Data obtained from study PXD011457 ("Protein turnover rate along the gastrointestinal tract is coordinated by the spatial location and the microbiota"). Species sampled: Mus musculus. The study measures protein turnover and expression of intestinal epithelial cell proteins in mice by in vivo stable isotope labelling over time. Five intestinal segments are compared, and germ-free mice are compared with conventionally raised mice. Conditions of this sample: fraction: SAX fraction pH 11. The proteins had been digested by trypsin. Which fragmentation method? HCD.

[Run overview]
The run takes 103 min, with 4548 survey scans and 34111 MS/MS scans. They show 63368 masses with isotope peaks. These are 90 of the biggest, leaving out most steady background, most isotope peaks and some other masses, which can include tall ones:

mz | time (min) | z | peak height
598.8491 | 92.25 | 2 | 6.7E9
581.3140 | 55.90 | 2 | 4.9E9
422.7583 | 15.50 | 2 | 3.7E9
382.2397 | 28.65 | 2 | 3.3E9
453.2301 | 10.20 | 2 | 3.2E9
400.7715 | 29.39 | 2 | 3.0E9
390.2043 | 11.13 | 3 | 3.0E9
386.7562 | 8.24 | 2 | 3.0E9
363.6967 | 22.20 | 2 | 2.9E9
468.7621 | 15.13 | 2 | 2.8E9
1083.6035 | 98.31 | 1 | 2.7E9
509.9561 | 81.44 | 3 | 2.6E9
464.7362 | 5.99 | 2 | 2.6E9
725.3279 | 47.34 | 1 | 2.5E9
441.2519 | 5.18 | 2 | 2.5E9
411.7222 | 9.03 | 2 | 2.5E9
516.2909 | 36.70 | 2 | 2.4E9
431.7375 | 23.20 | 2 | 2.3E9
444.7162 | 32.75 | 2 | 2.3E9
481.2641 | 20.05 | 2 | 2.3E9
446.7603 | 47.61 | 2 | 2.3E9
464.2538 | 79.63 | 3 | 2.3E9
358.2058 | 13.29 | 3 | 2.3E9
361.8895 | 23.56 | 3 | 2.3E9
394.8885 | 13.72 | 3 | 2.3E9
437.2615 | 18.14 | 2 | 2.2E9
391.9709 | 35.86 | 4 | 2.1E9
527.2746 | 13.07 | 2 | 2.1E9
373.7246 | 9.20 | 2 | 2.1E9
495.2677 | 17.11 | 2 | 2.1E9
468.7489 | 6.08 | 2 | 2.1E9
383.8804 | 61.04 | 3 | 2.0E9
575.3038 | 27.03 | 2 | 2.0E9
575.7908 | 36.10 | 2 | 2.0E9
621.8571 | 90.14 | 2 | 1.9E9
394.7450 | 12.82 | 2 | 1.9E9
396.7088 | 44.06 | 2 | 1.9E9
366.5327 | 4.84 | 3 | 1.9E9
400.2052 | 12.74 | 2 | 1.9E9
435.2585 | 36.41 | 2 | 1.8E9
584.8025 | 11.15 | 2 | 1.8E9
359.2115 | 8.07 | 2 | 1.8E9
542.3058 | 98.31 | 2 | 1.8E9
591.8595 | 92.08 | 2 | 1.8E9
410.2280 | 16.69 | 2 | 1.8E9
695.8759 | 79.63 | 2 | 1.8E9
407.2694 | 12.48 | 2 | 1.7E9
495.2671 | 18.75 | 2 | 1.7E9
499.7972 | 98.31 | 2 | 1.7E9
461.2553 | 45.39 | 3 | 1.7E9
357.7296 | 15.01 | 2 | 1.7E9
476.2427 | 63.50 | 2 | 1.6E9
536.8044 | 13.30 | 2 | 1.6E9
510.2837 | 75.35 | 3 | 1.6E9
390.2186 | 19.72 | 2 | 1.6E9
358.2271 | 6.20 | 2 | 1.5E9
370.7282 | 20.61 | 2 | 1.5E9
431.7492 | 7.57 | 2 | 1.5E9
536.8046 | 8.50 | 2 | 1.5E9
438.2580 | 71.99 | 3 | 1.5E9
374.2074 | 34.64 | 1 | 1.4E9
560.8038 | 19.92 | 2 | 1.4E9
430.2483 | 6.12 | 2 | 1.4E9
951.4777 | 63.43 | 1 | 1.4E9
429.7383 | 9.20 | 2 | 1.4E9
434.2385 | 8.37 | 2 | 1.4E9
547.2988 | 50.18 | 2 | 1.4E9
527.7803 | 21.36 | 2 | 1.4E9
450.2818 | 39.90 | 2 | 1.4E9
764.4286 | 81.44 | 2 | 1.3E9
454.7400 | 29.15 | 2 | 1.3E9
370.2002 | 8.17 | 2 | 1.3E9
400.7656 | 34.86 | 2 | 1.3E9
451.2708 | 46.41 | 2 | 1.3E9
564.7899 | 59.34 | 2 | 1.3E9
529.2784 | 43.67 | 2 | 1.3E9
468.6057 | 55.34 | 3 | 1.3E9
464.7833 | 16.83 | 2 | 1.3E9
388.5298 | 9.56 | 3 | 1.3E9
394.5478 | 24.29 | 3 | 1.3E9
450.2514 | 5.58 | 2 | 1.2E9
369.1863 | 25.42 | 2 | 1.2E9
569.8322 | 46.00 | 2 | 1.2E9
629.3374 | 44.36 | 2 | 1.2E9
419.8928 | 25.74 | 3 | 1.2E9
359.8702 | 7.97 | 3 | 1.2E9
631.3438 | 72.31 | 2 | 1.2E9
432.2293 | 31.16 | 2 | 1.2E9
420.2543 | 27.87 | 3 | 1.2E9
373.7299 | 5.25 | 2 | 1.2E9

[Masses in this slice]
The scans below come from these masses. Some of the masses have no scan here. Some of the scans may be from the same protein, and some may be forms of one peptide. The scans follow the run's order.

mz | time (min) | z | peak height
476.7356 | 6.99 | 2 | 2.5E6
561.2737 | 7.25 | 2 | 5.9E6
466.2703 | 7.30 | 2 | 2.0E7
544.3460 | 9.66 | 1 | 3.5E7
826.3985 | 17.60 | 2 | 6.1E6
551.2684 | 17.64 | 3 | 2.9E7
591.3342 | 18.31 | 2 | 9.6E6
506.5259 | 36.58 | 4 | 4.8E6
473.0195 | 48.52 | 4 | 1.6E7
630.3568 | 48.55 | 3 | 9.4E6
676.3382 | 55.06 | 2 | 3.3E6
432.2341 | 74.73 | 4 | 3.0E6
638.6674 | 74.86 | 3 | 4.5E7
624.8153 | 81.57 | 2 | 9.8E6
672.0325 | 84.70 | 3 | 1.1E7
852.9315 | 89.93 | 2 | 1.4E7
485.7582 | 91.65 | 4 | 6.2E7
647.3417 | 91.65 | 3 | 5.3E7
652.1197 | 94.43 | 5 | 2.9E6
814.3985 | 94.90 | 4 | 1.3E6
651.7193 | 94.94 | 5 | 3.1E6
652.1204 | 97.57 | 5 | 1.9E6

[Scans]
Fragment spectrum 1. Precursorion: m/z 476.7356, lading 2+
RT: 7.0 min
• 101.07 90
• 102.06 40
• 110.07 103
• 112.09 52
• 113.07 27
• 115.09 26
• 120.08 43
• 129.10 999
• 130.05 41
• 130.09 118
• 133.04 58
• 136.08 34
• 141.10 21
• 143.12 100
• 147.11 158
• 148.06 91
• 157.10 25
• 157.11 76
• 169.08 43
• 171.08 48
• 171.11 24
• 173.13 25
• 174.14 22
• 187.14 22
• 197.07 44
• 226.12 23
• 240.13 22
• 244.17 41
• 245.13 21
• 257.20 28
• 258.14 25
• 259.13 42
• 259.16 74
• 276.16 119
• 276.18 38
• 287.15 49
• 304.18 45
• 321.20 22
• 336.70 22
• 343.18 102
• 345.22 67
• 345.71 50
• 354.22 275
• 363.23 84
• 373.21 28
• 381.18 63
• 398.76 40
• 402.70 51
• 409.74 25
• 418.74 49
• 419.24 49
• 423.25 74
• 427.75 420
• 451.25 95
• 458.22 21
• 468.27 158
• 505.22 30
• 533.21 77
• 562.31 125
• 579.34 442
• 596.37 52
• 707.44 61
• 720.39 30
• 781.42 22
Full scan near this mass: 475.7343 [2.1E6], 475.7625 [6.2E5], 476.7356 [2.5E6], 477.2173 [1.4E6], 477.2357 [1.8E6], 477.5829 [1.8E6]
Peptide: not identified

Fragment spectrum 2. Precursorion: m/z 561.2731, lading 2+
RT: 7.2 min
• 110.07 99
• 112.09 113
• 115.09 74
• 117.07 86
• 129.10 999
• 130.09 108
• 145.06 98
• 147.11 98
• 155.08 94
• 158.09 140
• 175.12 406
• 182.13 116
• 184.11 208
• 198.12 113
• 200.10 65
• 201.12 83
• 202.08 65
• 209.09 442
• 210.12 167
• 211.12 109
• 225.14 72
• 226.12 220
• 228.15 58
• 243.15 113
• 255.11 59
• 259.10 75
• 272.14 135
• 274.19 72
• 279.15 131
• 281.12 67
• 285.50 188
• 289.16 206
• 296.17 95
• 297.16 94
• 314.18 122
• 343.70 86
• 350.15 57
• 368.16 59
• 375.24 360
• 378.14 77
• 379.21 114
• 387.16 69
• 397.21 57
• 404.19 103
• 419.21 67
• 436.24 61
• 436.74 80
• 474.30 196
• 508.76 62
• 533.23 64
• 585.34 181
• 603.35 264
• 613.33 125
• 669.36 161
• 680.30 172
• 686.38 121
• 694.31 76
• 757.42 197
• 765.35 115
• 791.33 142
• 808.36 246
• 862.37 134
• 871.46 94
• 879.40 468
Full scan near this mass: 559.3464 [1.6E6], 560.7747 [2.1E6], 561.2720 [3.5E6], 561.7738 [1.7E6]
Peptide: NKAQFEDRN, probability 0.99
Source protein: Protein dpy-30 homolog (Dpy30, Q99LT0)
Peaks accounted for:
mz,ion
112.09,Imm-R-NH3
225.14,b2-H2O
226.12,b2-NH3
243.15,b2
272.14,y2-NH3
289.16,y2
296.17,b3-H2O
297.16,b3-NH3
314.18,b3
387.16,y3-NH3
404.19,y3
533.23,y4
680.30,y5
791.33,y6-NH3
808.36,y6
862.37,y7-NH3
879.40,y7

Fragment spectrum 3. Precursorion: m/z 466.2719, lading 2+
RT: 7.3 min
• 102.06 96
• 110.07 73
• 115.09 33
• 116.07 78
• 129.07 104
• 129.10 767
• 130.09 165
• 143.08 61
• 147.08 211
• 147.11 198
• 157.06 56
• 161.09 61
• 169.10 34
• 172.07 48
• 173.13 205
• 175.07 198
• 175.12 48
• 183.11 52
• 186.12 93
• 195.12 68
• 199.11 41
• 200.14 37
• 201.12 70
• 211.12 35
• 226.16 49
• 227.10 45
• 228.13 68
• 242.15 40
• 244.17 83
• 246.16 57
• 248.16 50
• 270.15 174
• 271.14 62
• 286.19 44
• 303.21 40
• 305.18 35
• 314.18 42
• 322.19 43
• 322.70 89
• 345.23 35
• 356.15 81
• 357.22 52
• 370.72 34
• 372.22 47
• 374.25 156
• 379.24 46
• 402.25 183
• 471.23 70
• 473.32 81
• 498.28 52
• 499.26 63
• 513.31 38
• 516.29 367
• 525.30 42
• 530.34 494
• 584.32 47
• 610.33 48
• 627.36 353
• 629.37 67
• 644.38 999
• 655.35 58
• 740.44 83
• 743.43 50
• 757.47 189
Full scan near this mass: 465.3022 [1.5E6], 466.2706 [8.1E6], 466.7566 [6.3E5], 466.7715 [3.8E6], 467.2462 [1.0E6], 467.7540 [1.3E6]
Peptide: SSINGVARK, probability 0.99
Source protein: Methylcrotonoyl-CoA carboxylase subunit alpha, mitochondrial (Mccc1, Q99MR8)
Peaks accounted for:
mz,ion
129.10,y1-H2O
130.09,y1-NH3
147.08,a2
147.11,y1
157.06,b2-H2O
172.07,internal NG
173.13,internal SI-CO
175.07,b2
183.11,internal SI-H2O
200.14,internal IN-CO
201.12,internal SI
228.13,internal IN
270.15,b3-H2O
271.14,internal NGV
286.19,y2-NH3
303.21,y2
314.18,y6-NH3++
322.70,y6++
357.22,y3-NH3
370.72,y7-NH3++
374.25,y3
379.24,y7++
473.32,y4
513.31,y5-NH3
530.34,y5
627.36,y6-NH3
644.38,y6
740.44,y7-NH3
757.47,y7

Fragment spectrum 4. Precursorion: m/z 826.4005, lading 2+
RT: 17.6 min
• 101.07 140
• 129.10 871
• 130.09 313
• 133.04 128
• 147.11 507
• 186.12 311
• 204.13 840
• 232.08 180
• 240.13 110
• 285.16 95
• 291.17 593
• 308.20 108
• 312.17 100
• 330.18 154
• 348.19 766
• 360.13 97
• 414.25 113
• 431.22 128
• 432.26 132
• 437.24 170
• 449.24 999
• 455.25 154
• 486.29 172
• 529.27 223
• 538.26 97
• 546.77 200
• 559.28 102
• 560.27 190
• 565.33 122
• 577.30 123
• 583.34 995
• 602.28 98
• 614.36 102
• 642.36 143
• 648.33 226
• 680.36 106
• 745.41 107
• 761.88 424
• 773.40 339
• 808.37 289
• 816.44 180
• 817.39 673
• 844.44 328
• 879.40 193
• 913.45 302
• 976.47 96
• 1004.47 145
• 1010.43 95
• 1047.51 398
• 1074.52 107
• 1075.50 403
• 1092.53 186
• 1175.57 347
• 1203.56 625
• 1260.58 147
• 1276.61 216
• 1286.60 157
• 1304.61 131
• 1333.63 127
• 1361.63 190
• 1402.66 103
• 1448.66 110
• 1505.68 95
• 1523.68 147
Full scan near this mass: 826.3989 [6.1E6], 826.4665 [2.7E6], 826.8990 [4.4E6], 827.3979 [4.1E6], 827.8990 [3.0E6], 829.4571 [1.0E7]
Peptide: EKRDLMAC[+57.0215]AQTGSGK, probability 0.99
Source protein: ATP-dependent RNA helicase DDX3X (Ddx3x, Q62167) (or a close relative)
Peaks accounted for:
mz,ion
101.07,Imm-Q
129.10,y1-H2O
130.09,y1-NH3
133.04,Imm-C(cam)
147.11,y1
186.12,y2-H2O
204.13,y2
232.08,internal AC[+57.0215]
240.13,b2-H2O
291.17,y3
330.18,y4-H2O
348.19,y4
360.13,internal C[+57.0215]AQ
414.25,b3
431.22,y5-H2O
449.24,y5
529.27,b4
538.26,b9++
559.28,y6-H2O
560.27,y6-NH3
577.30,y6
602.28,b10++
614.36,a5
642.36,b5
648.33,y7
745.41,a6
761.88,y14++
773.40,b6
816.44,a7
817.39,prec-H2O++
844.44,b7
879.40,y9
976.47,a8
1004.47,b8
1010.43,y10
1047.51,a9
1075.50,b9
1175.57,a10
1203.56,b10
1276.61,a11
1286.60,b11-H2O
1304.61,b11
1333.63,a12
1361.63,b12
1448.66,b13
1505.68,b14

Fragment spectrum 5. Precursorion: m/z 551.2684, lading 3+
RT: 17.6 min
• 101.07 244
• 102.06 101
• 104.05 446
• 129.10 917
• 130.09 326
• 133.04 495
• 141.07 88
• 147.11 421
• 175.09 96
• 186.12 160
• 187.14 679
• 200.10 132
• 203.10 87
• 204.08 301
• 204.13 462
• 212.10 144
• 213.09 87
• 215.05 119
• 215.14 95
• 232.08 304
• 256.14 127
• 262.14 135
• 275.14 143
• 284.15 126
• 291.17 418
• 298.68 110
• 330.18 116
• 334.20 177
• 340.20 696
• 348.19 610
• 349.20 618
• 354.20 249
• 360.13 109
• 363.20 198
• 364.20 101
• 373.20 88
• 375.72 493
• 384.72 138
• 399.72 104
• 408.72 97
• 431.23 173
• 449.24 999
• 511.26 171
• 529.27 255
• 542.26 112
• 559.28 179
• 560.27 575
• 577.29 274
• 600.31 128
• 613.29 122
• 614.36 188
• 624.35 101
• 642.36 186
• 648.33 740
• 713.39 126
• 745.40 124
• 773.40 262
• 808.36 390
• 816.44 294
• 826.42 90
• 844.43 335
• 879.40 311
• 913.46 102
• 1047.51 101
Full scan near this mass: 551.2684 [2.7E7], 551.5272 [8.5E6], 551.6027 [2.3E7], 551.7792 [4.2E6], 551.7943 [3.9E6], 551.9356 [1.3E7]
Same neutral mass as scan 4, in a different charge state and at about the same time. Shared peaks include that scan's y1, y2, y3, y4, y5, y6, y7 and y9.
Peptide: EKRDLMAC[+57.0215]AQTGSGK, probability 0.99
Source protein: ATP-dependent RNA helicase DDX3X (Ddx3x, Q62167) (or a close relative)
Peaks accounted for:
mz,ion
101.07,Imm-Q
102.06,a1
104.05,Imm-M
129.10,y1-H2O
130.09,y1-NH3
133.04,Imm-C(cam)
147.11,y1
186.12,y2-H2O
200.10,internal AQ
204.08,internal AC[+57.0215]-CO
204.13,y2
232.08,internal AC[+57.0215]
256.14,b4-H2O++
291.17,y3
330.18,y4-H2O
348.19,y4
360.13,internal C[+57.0215]AQ
431.23,y5-H2O
449.24,y5
511.26,b4-H2O
529.27,b4
559.28,y6-H2O
560.27,y6-NH3
577.29,y6
614.36,a5
624.35,b5-H2O
642.36,b5
648.33,y7
745.40,a6
773.40,b6
808.36,y8
816.44,a7
826.42,b7-H2O
844.43,b7
879.40,y9

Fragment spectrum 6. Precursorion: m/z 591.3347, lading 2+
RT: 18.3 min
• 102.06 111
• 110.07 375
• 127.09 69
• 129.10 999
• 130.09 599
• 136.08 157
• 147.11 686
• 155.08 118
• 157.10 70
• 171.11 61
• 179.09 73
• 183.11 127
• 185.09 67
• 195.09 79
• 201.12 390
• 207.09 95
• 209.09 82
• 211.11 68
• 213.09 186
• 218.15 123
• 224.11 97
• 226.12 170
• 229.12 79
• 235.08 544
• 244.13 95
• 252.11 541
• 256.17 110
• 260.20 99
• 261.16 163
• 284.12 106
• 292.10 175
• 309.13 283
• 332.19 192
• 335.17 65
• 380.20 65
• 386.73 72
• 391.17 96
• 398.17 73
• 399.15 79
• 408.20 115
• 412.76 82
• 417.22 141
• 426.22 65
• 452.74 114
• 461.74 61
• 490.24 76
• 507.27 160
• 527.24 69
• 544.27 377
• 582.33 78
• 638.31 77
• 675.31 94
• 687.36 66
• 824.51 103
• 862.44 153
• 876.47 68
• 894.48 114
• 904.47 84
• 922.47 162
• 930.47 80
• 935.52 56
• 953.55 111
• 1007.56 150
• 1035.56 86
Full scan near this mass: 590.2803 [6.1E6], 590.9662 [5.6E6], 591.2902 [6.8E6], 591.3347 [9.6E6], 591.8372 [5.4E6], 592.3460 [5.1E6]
Peptide: EVEHRLSALK, probability 0.99
Source protein: Immunoglobulin-binding protein 1 (Igbp1, Q61249)
Peaks accounted for:
mz,ion
102.06,a1
110.07,Imm-H
129.10,y1-H2O
130.09,y1-NH3
147.11,y1
201.12,a2
211.11,b2-H2O
229.12,b2
260.20,y2
412.76,y7++
417.22,b7-H2O++
426.22,b7++
452.74,b8-H2O++
461.74,b8++
582.33,prec-H2O++
824.51,y7
894.48,a8
904.47,b8-H2O
922.47,b8
953.55,y8
1007.56,a9
1035.56,b9

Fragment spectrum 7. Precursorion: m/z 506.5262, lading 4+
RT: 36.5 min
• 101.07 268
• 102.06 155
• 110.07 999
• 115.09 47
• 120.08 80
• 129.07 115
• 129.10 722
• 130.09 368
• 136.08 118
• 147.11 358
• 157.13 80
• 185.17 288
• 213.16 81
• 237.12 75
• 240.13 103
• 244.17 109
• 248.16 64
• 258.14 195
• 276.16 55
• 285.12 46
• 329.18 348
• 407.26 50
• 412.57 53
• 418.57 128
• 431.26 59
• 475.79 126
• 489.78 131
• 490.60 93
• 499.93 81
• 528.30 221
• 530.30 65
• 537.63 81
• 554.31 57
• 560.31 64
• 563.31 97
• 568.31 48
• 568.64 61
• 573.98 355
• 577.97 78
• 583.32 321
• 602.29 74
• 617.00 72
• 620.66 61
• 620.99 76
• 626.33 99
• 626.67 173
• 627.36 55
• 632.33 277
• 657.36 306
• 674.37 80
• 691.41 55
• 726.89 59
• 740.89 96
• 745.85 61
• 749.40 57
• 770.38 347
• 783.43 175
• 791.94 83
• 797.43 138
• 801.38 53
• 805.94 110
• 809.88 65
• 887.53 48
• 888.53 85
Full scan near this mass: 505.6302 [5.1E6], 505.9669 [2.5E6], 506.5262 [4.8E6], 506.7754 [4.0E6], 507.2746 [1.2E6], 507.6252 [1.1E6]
Peptide: no confident match

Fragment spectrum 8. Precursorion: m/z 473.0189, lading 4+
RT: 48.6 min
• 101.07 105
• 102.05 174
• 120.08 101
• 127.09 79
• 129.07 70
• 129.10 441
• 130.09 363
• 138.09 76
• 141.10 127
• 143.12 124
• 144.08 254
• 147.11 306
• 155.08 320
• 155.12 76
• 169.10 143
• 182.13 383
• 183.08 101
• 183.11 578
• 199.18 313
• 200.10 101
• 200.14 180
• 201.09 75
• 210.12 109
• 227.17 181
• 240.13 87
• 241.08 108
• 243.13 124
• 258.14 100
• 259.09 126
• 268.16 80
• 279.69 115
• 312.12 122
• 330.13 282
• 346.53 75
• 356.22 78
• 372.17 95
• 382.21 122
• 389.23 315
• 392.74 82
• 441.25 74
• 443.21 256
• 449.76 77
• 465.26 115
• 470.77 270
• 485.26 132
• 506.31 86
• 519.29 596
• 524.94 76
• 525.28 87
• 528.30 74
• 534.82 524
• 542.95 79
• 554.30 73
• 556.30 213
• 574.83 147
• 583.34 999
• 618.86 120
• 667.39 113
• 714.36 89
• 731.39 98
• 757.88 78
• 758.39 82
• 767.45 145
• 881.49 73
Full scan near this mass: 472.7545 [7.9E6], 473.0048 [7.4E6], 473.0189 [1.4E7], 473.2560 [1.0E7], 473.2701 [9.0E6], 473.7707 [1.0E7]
Peptide: IIEEAPAPGINPEVRRK, probability 0.99
Source protein: Methylcrotonoyl-CoA carboxylase subunit alpha, mitochondrial (Mccc1, Q99MR8)
Peaks accounted for:
mz,ion
102.05,Imm-E
129.10,y1-H2O
130.09,y1-NH3
147.11,y1
199.18,a2
227.17,b2
240.13,internal APA
268.16,internal PGI
279.69,y4++
312.12,internal EEA-H2O
330.13,internal EEA
356.22,b3
372.17,internal IEE
382.21,internal PGIN
389.23,y10+++
392.74,y6++
441.25,y7-NH3++
443.21,internal IEEA
449.76,y7++
485.26,b4
506.31,y8++
528.30,a5
534.82,y9++
556.30,b5
574.83,y10-NH3++
583.34,y10++
618.86,y11++
667.39,y12++
767.45,y6-NH3
881.49,y7-NH3

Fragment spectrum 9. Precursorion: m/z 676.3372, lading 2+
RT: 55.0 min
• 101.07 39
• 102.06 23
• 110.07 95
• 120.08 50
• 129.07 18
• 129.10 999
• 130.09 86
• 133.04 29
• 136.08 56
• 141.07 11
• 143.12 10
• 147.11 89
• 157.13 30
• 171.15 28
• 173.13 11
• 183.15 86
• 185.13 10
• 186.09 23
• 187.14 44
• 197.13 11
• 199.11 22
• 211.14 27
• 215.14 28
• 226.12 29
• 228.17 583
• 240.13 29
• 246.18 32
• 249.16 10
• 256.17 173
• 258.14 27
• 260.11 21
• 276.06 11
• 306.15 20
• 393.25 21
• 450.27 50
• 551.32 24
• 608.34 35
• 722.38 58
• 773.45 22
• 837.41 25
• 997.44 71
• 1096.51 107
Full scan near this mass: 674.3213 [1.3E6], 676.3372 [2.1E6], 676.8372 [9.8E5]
Peptide: unknown

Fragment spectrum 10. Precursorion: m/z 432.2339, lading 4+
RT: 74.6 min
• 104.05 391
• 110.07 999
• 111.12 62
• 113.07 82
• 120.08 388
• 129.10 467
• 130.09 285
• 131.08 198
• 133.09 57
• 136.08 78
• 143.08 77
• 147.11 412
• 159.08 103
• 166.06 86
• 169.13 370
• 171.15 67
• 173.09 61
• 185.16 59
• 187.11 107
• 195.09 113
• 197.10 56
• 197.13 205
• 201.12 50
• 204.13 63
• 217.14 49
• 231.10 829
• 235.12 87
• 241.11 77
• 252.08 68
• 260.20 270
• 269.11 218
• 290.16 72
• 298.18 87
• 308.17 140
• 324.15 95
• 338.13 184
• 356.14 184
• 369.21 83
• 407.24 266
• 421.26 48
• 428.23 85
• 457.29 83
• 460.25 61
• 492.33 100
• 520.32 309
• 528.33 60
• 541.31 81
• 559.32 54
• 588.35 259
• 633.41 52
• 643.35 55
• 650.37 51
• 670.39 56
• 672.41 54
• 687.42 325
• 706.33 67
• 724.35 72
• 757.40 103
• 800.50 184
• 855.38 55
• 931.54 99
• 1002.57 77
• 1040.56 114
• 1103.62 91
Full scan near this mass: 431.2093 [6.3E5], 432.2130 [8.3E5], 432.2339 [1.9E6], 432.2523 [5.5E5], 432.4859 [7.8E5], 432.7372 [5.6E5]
Peptide: ASMHPVTAMLVGRDLK, probability 0.99
Source protein: Leukotriene A-4 hydrolase (Lta4h, P24527)
Peaks accounted for:
mz,ion
104.05,Imm-M
110.07,Imm-H
129.10,y1-H2O
130.09,y1-NH3
131.08,a2
147.11,y1
159.08,b2
260.20,y2
298.18,internal PVT
338.13,internal SMH-H2O
356.14,internal SMH
369.21,internal PVTA
428.23,internal VGRD
588.35,y5
650.37,y12++
670.39,y6-NH3
687.42,y6
706.33,b7-H2O
724.35,b7
800.50,y7
931.54,y8
1002.57,y9
1103.62,y10

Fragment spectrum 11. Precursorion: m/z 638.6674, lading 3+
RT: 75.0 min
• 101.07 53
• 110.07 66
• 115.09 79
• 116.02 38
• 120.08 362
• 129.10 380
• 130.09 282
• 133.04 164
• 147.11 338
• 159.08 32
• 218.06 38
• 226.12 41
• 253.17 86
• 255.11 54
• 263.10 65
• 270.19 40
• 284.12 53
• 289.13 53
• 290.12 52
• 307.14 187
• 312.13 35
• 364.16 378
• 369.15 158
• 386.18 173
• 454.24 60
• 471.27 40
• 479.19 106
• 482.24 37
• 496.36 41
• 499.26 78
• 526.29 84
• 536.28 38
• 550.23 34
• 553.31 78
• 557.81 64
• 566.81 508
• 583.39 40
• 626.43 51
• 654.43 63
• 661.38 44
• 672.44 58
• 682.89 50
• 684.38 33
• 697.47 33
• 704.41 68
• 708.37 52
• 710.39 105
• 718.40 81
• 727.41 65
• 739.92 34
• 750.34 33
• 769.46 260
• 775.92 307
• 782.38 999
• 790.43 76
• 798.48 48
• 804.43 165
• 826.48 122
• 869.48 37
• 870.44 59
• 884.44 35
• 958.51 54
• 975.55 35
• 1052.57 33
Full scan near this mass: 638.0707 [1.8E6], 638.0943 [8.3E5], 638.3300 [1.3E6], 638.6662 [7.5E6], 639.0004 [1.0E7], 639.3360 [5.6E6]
Peptide: no peptide assigned

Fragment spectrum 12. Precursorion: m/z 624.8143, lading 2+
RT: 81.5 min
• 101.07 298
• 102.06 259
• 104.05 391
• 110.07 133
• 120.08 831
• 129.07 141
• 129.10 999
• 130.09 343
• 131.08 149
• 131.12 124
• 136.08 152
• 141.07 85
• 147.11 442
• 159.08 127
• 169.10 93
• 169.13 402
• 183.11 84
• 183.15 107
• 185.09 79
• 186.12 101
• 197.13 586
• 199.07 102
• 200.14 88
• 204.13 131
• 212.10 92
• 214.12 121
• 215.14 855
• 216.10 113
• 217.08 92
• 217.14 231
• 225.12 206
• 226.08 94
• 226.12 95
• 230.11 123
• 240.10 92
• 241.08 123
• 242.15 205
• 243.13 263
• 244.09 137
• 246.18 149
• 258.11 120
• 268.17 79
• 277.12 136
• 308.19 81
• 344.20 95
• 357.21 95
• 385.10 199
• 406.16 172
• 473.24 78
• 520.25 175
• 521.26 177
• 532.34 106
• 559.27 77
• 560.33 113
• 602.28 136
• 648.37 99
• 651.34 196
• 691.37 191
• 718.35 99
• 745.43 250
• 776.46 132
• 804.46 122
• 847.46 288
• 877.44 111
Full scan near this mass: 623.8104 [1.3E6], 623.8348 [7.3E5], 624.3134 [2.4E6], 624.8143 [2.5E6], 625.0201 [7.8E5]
Peptide: no peptide assigned

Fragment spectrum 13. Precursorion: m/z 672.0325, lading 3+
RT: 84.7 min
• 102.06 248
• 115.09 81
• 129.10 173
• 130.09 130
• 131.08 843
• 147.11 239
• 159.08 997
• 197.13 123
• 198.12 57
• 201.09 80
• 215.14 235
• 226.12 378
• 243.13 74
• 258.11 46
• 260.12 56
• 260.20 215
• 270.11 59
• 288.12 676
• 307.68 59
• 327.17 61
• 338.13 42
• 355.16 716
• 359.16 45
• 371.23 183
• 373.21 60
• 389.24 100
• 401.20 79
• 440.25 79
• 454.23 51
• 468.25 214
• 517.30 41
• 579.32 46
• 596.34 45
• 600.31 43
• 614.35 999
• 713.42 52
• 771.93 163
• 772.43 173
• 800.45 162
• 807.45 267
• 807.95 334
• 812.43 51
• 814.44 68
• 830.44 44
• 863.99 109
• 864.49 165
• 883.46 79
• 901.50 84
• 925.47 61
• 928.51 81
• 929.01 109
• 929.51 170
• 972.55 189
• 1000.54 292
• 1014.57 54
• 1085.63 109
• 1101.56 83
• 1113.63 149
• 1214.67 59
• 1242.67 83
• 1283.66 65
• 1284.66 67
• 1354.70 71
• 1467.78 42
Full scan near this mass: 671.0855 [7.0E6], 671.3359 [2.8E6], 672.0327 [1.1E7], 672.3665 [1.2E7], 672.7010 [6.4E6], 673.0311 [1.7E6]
Peptide: SAEIAGVRSETISVPQEIK, probability 0.99
Source protein: Molybdopterin synthase sulfur carrier subunit (Mocs2, Q9Z224)
Peaks accounted for:
mz,ion
102.06,Imm-E
129.10,y1-H2O
130.09,y1-NH3
131.08,a2
147.11,y1
159.08,b2
197.13,internal VP
198.12,internal PQ-CO
201.09,internal AE
215.14,internal TI
226.12,internal PQ
243.13,internal EI
258.11,internal QE
260.12,a3
260.20,y2
270.11,b3-H2O
288.12,b3
307.68,y5++
355.16,internal PQE
371.23,y3-H2O
373.21,a4
389.24,y3
401.20,b4
454.23,b5-H2O
468.25,internal PQEI
517.30,y4
596.34,y5-H2O
614.35,y5
713.42,y6
771.93,y14++
772.43,y14++ isotope
800.45,y7
807.45,y15++
807.95,y15++ isotope
863.99,y16++
864.49,y16++ isotope
928.51,y17++
929.01,y17++ isotope
929.51,y17++ 2nd isotope
1101.56,b11
1283.66,b13-H2O
1284.66,b13-H2O isotope

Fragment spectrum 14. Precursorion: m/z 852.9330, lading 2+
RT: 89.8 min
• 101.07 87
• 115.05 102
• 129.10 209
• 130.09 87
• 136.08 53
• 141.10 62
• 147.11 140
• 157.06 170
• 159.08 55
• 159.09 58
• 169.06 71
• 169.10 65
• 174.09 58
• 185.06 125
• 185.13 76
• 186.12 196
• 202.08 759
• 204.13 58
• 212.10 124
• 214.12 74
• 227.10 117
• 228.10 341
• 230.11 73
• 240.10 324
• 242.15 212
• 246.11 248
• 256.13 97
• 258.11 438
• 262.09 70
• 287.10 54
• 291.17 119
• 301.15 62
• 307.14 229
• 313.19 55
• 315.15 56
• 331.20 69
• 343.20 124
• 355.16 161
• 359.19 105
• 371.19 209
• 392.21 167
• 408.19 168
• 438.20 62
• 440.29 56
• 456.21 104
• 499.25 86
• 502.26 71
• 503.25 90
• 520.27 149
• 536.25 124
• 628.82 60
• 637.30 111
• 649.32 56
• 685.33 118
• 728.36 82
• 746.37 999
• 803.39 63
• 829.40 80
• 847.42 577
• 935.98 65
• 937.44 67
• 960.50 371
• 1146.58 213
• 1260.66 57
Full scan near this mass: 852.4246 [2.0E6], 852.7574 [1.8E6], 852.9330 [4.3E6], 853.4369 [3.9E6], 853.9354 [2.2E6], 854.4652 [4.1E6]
Peptide: no confident match

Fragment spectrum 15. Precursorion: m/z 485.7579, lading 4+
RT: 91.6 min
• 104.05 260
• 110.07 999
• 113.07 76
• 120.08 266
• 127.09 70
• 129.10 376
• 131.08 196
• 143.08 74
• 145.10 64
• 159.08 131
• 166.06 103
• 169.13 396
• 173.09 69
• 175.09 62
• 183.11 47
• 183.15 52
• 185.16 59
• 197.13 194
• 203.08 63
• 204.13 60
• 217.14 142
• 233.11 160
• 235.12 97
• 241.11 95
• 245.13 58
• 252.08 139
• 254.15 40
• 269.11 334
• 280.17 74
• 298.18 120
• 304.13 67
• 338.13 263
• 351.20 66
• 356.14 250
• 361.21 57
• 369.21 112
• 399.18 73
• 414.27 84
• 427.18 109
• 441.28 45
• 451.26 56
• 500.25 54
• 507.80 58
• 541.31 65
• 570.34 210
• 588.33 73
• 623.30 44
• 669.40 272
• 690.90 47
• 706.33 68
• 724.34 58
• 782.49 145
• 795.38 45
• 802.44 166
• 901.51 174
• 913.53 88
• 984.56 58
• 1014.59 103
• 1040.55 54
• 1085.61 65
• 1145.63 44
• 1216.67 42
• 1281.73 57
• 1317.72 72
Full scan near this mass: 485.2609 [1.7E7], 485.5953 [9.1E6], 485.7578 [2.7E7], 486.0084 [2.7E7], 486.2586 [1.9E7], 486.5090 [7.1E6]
Compared with scan 10, the neutral mass is about 214.10 Da heavier. Recurring here: scan 10's b2 and b7. Moved by the same mass: that scan's y1 to 361.21 (y3 here), y5 to 802.44 (y7 here), y6 to 901.51 (y8 here), y7 to 1014.59 (y9 here), y8 to 1145.63 (y10 here).
Peptide: ASMHPVTAMLVGRDLKVD, probability 0.99
Source protein: Leukotriene A-4 hydrolase (Lta4h, P24527)
Peaks accounted for:
mz,ion
104.05,Imm-M
110.07,Imm-H
131.08,a2
159.08,b2
233.11,y2
280.17,internal PVT-H2O
298.18,internal PVT
304.13,internal TAM
338.13,internal SMH-H2O
356.14,internal SMH
361.21,y3
369.21,internal PVTA
399.18,a4
427.18,b4
451.26,y8++
500.25,internal PVTAM
507.80,y9++
623.30,b6
706.33,b7-H2O
724.34,b7
795.38,b8
802.44,y7
901.51,y8
1014.59,y9
1145.63,y10
1216.67,y11
1317.72,y12

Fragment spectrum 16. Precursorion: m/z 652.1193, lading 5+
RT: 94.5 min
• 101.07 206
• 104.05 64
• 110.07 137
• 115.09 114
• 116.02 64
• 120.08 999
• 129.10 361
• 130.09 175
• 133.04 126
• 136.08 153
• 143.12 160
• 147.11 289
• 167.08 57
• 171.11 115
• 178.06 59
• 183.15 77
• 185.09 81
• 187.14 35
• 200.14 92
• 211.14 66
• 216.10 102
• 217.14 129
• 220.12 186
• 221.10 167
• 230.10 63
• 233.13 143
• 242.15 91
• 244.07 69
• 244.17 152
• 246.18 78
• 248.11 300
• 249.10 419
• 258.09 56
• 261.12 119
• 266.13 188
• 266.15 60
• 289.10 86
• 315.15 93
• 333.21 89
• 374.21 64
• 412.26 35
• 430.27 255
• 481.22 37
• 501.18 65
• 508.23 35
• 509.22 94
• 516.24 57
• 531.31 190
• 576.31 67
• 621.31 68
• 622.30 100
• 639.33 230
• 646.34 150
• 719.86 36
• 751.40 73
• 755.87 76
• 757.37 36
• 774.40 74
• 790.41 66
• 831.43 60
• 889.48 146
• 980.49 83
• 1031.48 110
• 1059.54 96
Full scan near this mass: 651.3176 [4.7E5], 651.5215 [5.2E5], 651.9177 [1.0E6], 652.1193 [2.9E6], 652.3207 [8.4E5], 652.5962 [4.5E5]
Peptide: QHPYLFSQC[+57.0215]QAIHC[+57.0215]RAILPC[+57.0215]QDTPSVK picked at isotope +2, probability 0.85
Source protein: Leukotriene A-4 hydrolase (Lta4h, P24527)
Peaks accounted for:
mz,ion
101.07,a1
110.07,Imm-H
120.08,Imm-F
129.10,y1-H2O
130.09,y1-NH3
133.04,Imm-C(cam)
136.08,Imm-Y
147.11,y1
167.08,internal PS-H2O
183.15,internal LP-CO
185.09,internal PS
211.14,internal LP
216.10,internal SQ
230.10,internal PC[+57.0215]-CO
233.13,internal PY-CO
246.18,y2
248.11,b2-H2O
249.10,b2-NH3
258.09,internal PC[+57.0215]
261.12,internal PY
266.13,b2
289.10,internal QC[+57.0215]
333.21,y3
374.21,internal PYL
412.26,y4-H2O
430.27,y4
501.18,internal PC[+57.0215]QD
508.23,b4-H2O
509.22,b4-NH3
516.24,y9++
531.31,y5
621.31,b5-H2O
622.30,b5-NH3
639.33,b5
646.34,y6
757.37,y7-NH3
774.40,y7
1031.48,y9

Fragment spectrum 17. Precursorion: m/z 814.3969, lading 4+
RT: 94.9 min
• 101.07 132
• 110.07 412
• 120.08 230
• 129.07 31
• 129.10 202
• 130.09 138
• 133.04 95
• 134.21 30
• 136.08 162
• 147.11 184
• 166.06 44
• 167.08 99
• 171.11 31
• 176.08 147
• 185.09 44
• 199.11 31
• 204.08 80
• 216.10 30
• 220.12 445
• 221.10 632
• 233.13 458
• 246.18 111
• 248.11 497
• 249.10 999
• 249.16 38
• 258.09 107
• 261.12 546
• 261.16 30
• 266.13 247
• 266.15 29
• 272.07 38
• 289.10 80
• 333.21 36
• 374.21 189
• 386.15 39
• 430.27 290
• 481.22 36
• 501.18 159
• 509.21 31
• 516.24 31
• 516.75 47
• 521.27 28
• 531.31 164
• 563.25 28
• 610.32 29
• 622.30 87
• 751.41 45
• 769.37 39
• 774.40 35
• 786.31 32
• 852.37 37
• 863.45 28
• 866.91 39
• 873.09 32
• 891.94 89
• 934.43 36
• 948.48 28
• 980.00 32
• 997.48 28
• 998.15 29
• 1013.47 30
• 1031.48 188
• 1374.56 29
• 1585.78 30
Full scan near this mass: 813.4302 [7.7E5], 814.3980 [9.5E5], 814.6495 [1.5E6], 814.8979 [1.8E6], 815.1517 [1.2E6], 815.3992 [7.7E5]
Peptide: QHPYLFSQC[+57.0215]QAIHC[+57.0215]RAILPC[+57.0215]QDTPSVK, probability 0.90
Source protein: Leukotriene A-4 hydrolase (Lta4h, P24527)
Peaks accounted for:
mz,ion
101.07,a1
110.07,Imm-H
120.08,Imm-F
129.10,y1-H2O
130.09,y1-NH3
133.04,Imm-C(cam)
136.08,Imm-Y
147.11,y1
167.08,internal PS-H2O
171.11,internal TP-CO
185.09,internal PS
199.11,internal TP
216.10,internal SQ
233.13,internal PY-CO
246.18,y2
248.11,b2-H2O
249.10,b2-NH3
258.09,internal PC[+57.0215]
261.12,internal PY
261.16,internal LF
266.13,b2
289.10,internal QC[+57.0215]
333.21,y3
374.21,internal PYL
386.15,internal PC[+57.0215]Q
430.27,y4
501.18,internal PC[+57.0215]QD
509.21,b4-NH3
516.24,y9++
521.27,internal PYLF
531.31,y5
622.30,b5-NH3
769.37,b6-NH3
774.40,y7
934.43,y8
1013.47,y9-H2O
1031.48,y9

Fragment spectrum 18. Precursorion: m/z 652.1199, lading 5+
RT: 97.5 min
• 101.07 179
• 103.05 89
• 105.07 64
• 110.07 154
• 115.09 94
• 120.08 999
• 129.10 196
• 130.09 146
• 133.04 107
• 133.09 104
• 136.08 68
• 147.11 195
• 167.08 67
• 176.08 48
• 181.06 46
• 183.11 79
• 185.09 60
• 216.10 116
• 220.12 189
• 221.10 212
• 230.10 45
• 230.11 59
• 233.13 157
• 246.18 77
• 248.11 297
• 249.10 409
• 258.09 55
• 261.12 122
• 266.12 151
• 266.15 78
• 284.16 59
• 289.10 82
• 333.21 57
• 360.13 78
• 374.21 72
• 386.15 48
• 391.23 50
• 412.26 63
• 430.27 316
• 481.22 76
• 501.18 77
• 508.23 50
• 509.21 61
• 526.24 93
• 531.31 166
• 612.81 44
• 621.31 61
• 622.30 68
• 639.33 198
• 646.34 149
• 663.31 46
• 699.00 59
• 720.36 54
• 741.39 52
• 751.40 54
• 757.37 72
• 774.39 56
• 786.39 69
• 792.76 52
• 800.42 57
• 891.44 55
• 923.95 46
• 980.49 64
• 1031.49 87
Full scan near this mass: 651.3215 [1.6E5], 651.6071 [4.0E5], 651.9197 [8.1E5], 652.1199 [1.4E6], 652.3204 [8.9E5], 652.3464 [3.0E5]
Peptide: QHPYLFSQC[+57.0215]QAIHC[+57.0215]RAILPC[+57.0215]QDTPSVK picked at isotope +2, probability 0.98
Source protein: Leukotriene A-4 hydrolase (Lta4h, P24527)
Peaks accounted for:
mz,ion
101.07,a1
110.07,Imm-H
120.08,Imm-F
129.10,y1-H2O
130.09,y1-NH3
133.04,Imm-C(cam)
136.08,Imm-Y
147.11,y1
167.08,internal PS-H2O
185.09,internal PS
216.10,internal SQ
230.10,internal PC[+57.0215]-CO
233.13,internal PY-CO
246.18,y2
248.11,b2-H2O
249.10,b2-NH3
258.09,internal PC[+57.0215]
261.12,internal PY
266.12,b2
266.15,internal PSV-H2O
284.16,internal PSV
289.10,internal QC[+57.0215]
333.21,y3
360.13,internal C[+57.0215]QA
374.21,internal PYL
386.15,internal PC[+57.0215]Q
412.26,y4-H2O
430.27,y4
501.18,internal PC[+57.0215]QD
508.23,b4-H2O
509.21,b4-NH3
526.24,b4
531.31,y5
621.31,b5-H2O
622.30,b5-NH3
639.33,b5
646.34,y6
757.37,y7-NH3
774.39,y7
786.39,b6
891.44,y15++
1031.49,y9

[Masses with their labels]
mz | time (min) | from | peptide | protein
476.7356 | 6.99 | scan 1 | unlabelled | -
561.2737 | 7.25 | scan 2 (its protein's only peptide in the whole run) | NKAQFEDRN | Dpy30 (rests on one peptide)
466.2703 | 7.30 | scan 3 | SSINGVARK | Mccc1
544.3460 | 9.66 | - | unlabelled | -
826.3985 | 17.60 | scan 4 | EKRDLMAC[+57.0215]AQTGSGK | Ddx3x (or a close relative)
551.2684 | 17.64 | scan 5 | EKRDLMAC[+57.0215]AQTGSGK | Ddx3x (or a close relative)
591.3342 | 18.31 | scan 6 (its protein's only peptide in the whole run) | EVEHRLSALK | Igbp1 (rests on one peptide)
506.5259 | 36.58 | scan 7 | unlabelled | -
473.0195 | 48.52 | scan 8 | IIEEAPAPGINPEVRRK | Mccc1
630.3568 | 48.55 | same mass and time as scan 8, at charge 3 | IIEEAPAPGINPEVRRK | Mccc1
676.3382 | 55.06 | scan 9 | unlabelled | -
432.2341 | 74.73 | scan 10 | ASMHPVTAMLVGRDLK | Lta4h
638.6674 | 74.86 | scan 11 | unlabelled | -
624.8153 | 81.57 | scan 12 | unlabelled | -
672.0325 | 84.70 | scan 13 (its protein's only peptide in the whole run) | SAEIAGVRSETISVPQEIK | Mocs2 (rests on one peptide)
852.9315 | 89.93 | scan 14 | unlabelled | -
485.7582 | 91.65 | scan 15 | ASMHPVTAMLVGRDLKVD | Lta4h
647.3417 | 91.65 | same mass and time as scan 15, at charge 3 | ASMHPVTAMLVGRDLKVD | Lta4h
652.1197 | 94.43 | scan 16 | QHPYLFSQC[+57.0215]QAIHC[+57.0215]RAILPC[+57.0215]QDTPSVK picked at isotope +2 | Lta4h
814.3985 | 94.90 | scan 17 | QHPYLFSQC[+57.0215]QAIHC[+57.0215]RAILPC[+57.0215]QDTPSVK | Lta4h
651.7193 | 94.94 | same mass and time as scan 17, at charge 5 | QHPYLFSQC[+57.0215]QAIHC[+57.0215]RAILPC[+57.0215]QDTPSVK | Lta4h
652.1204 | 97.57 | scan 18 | QHPYLFSQC[+57.0215]QAIHC[+57.0215]RAILPC[+57.0215]QDTPSVK picked at isotope +2 | Lta4h

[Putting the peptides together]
- Scans 3 and 8: 2 peptides of Methylcrotonoyl-CoA carboxylase subunit alpha, mitochondrial (Mccc1, Q99MR8). These scans cover residues 281-297 and 596-604 of its 717 residues.
- Scans 10, 15, 16, 17 and 18: 3 peptides of Leukotriene A-4 hydrolase (Lta4h, P24527). These scans cover residues 128-154 and 594-611 of its 611 residues.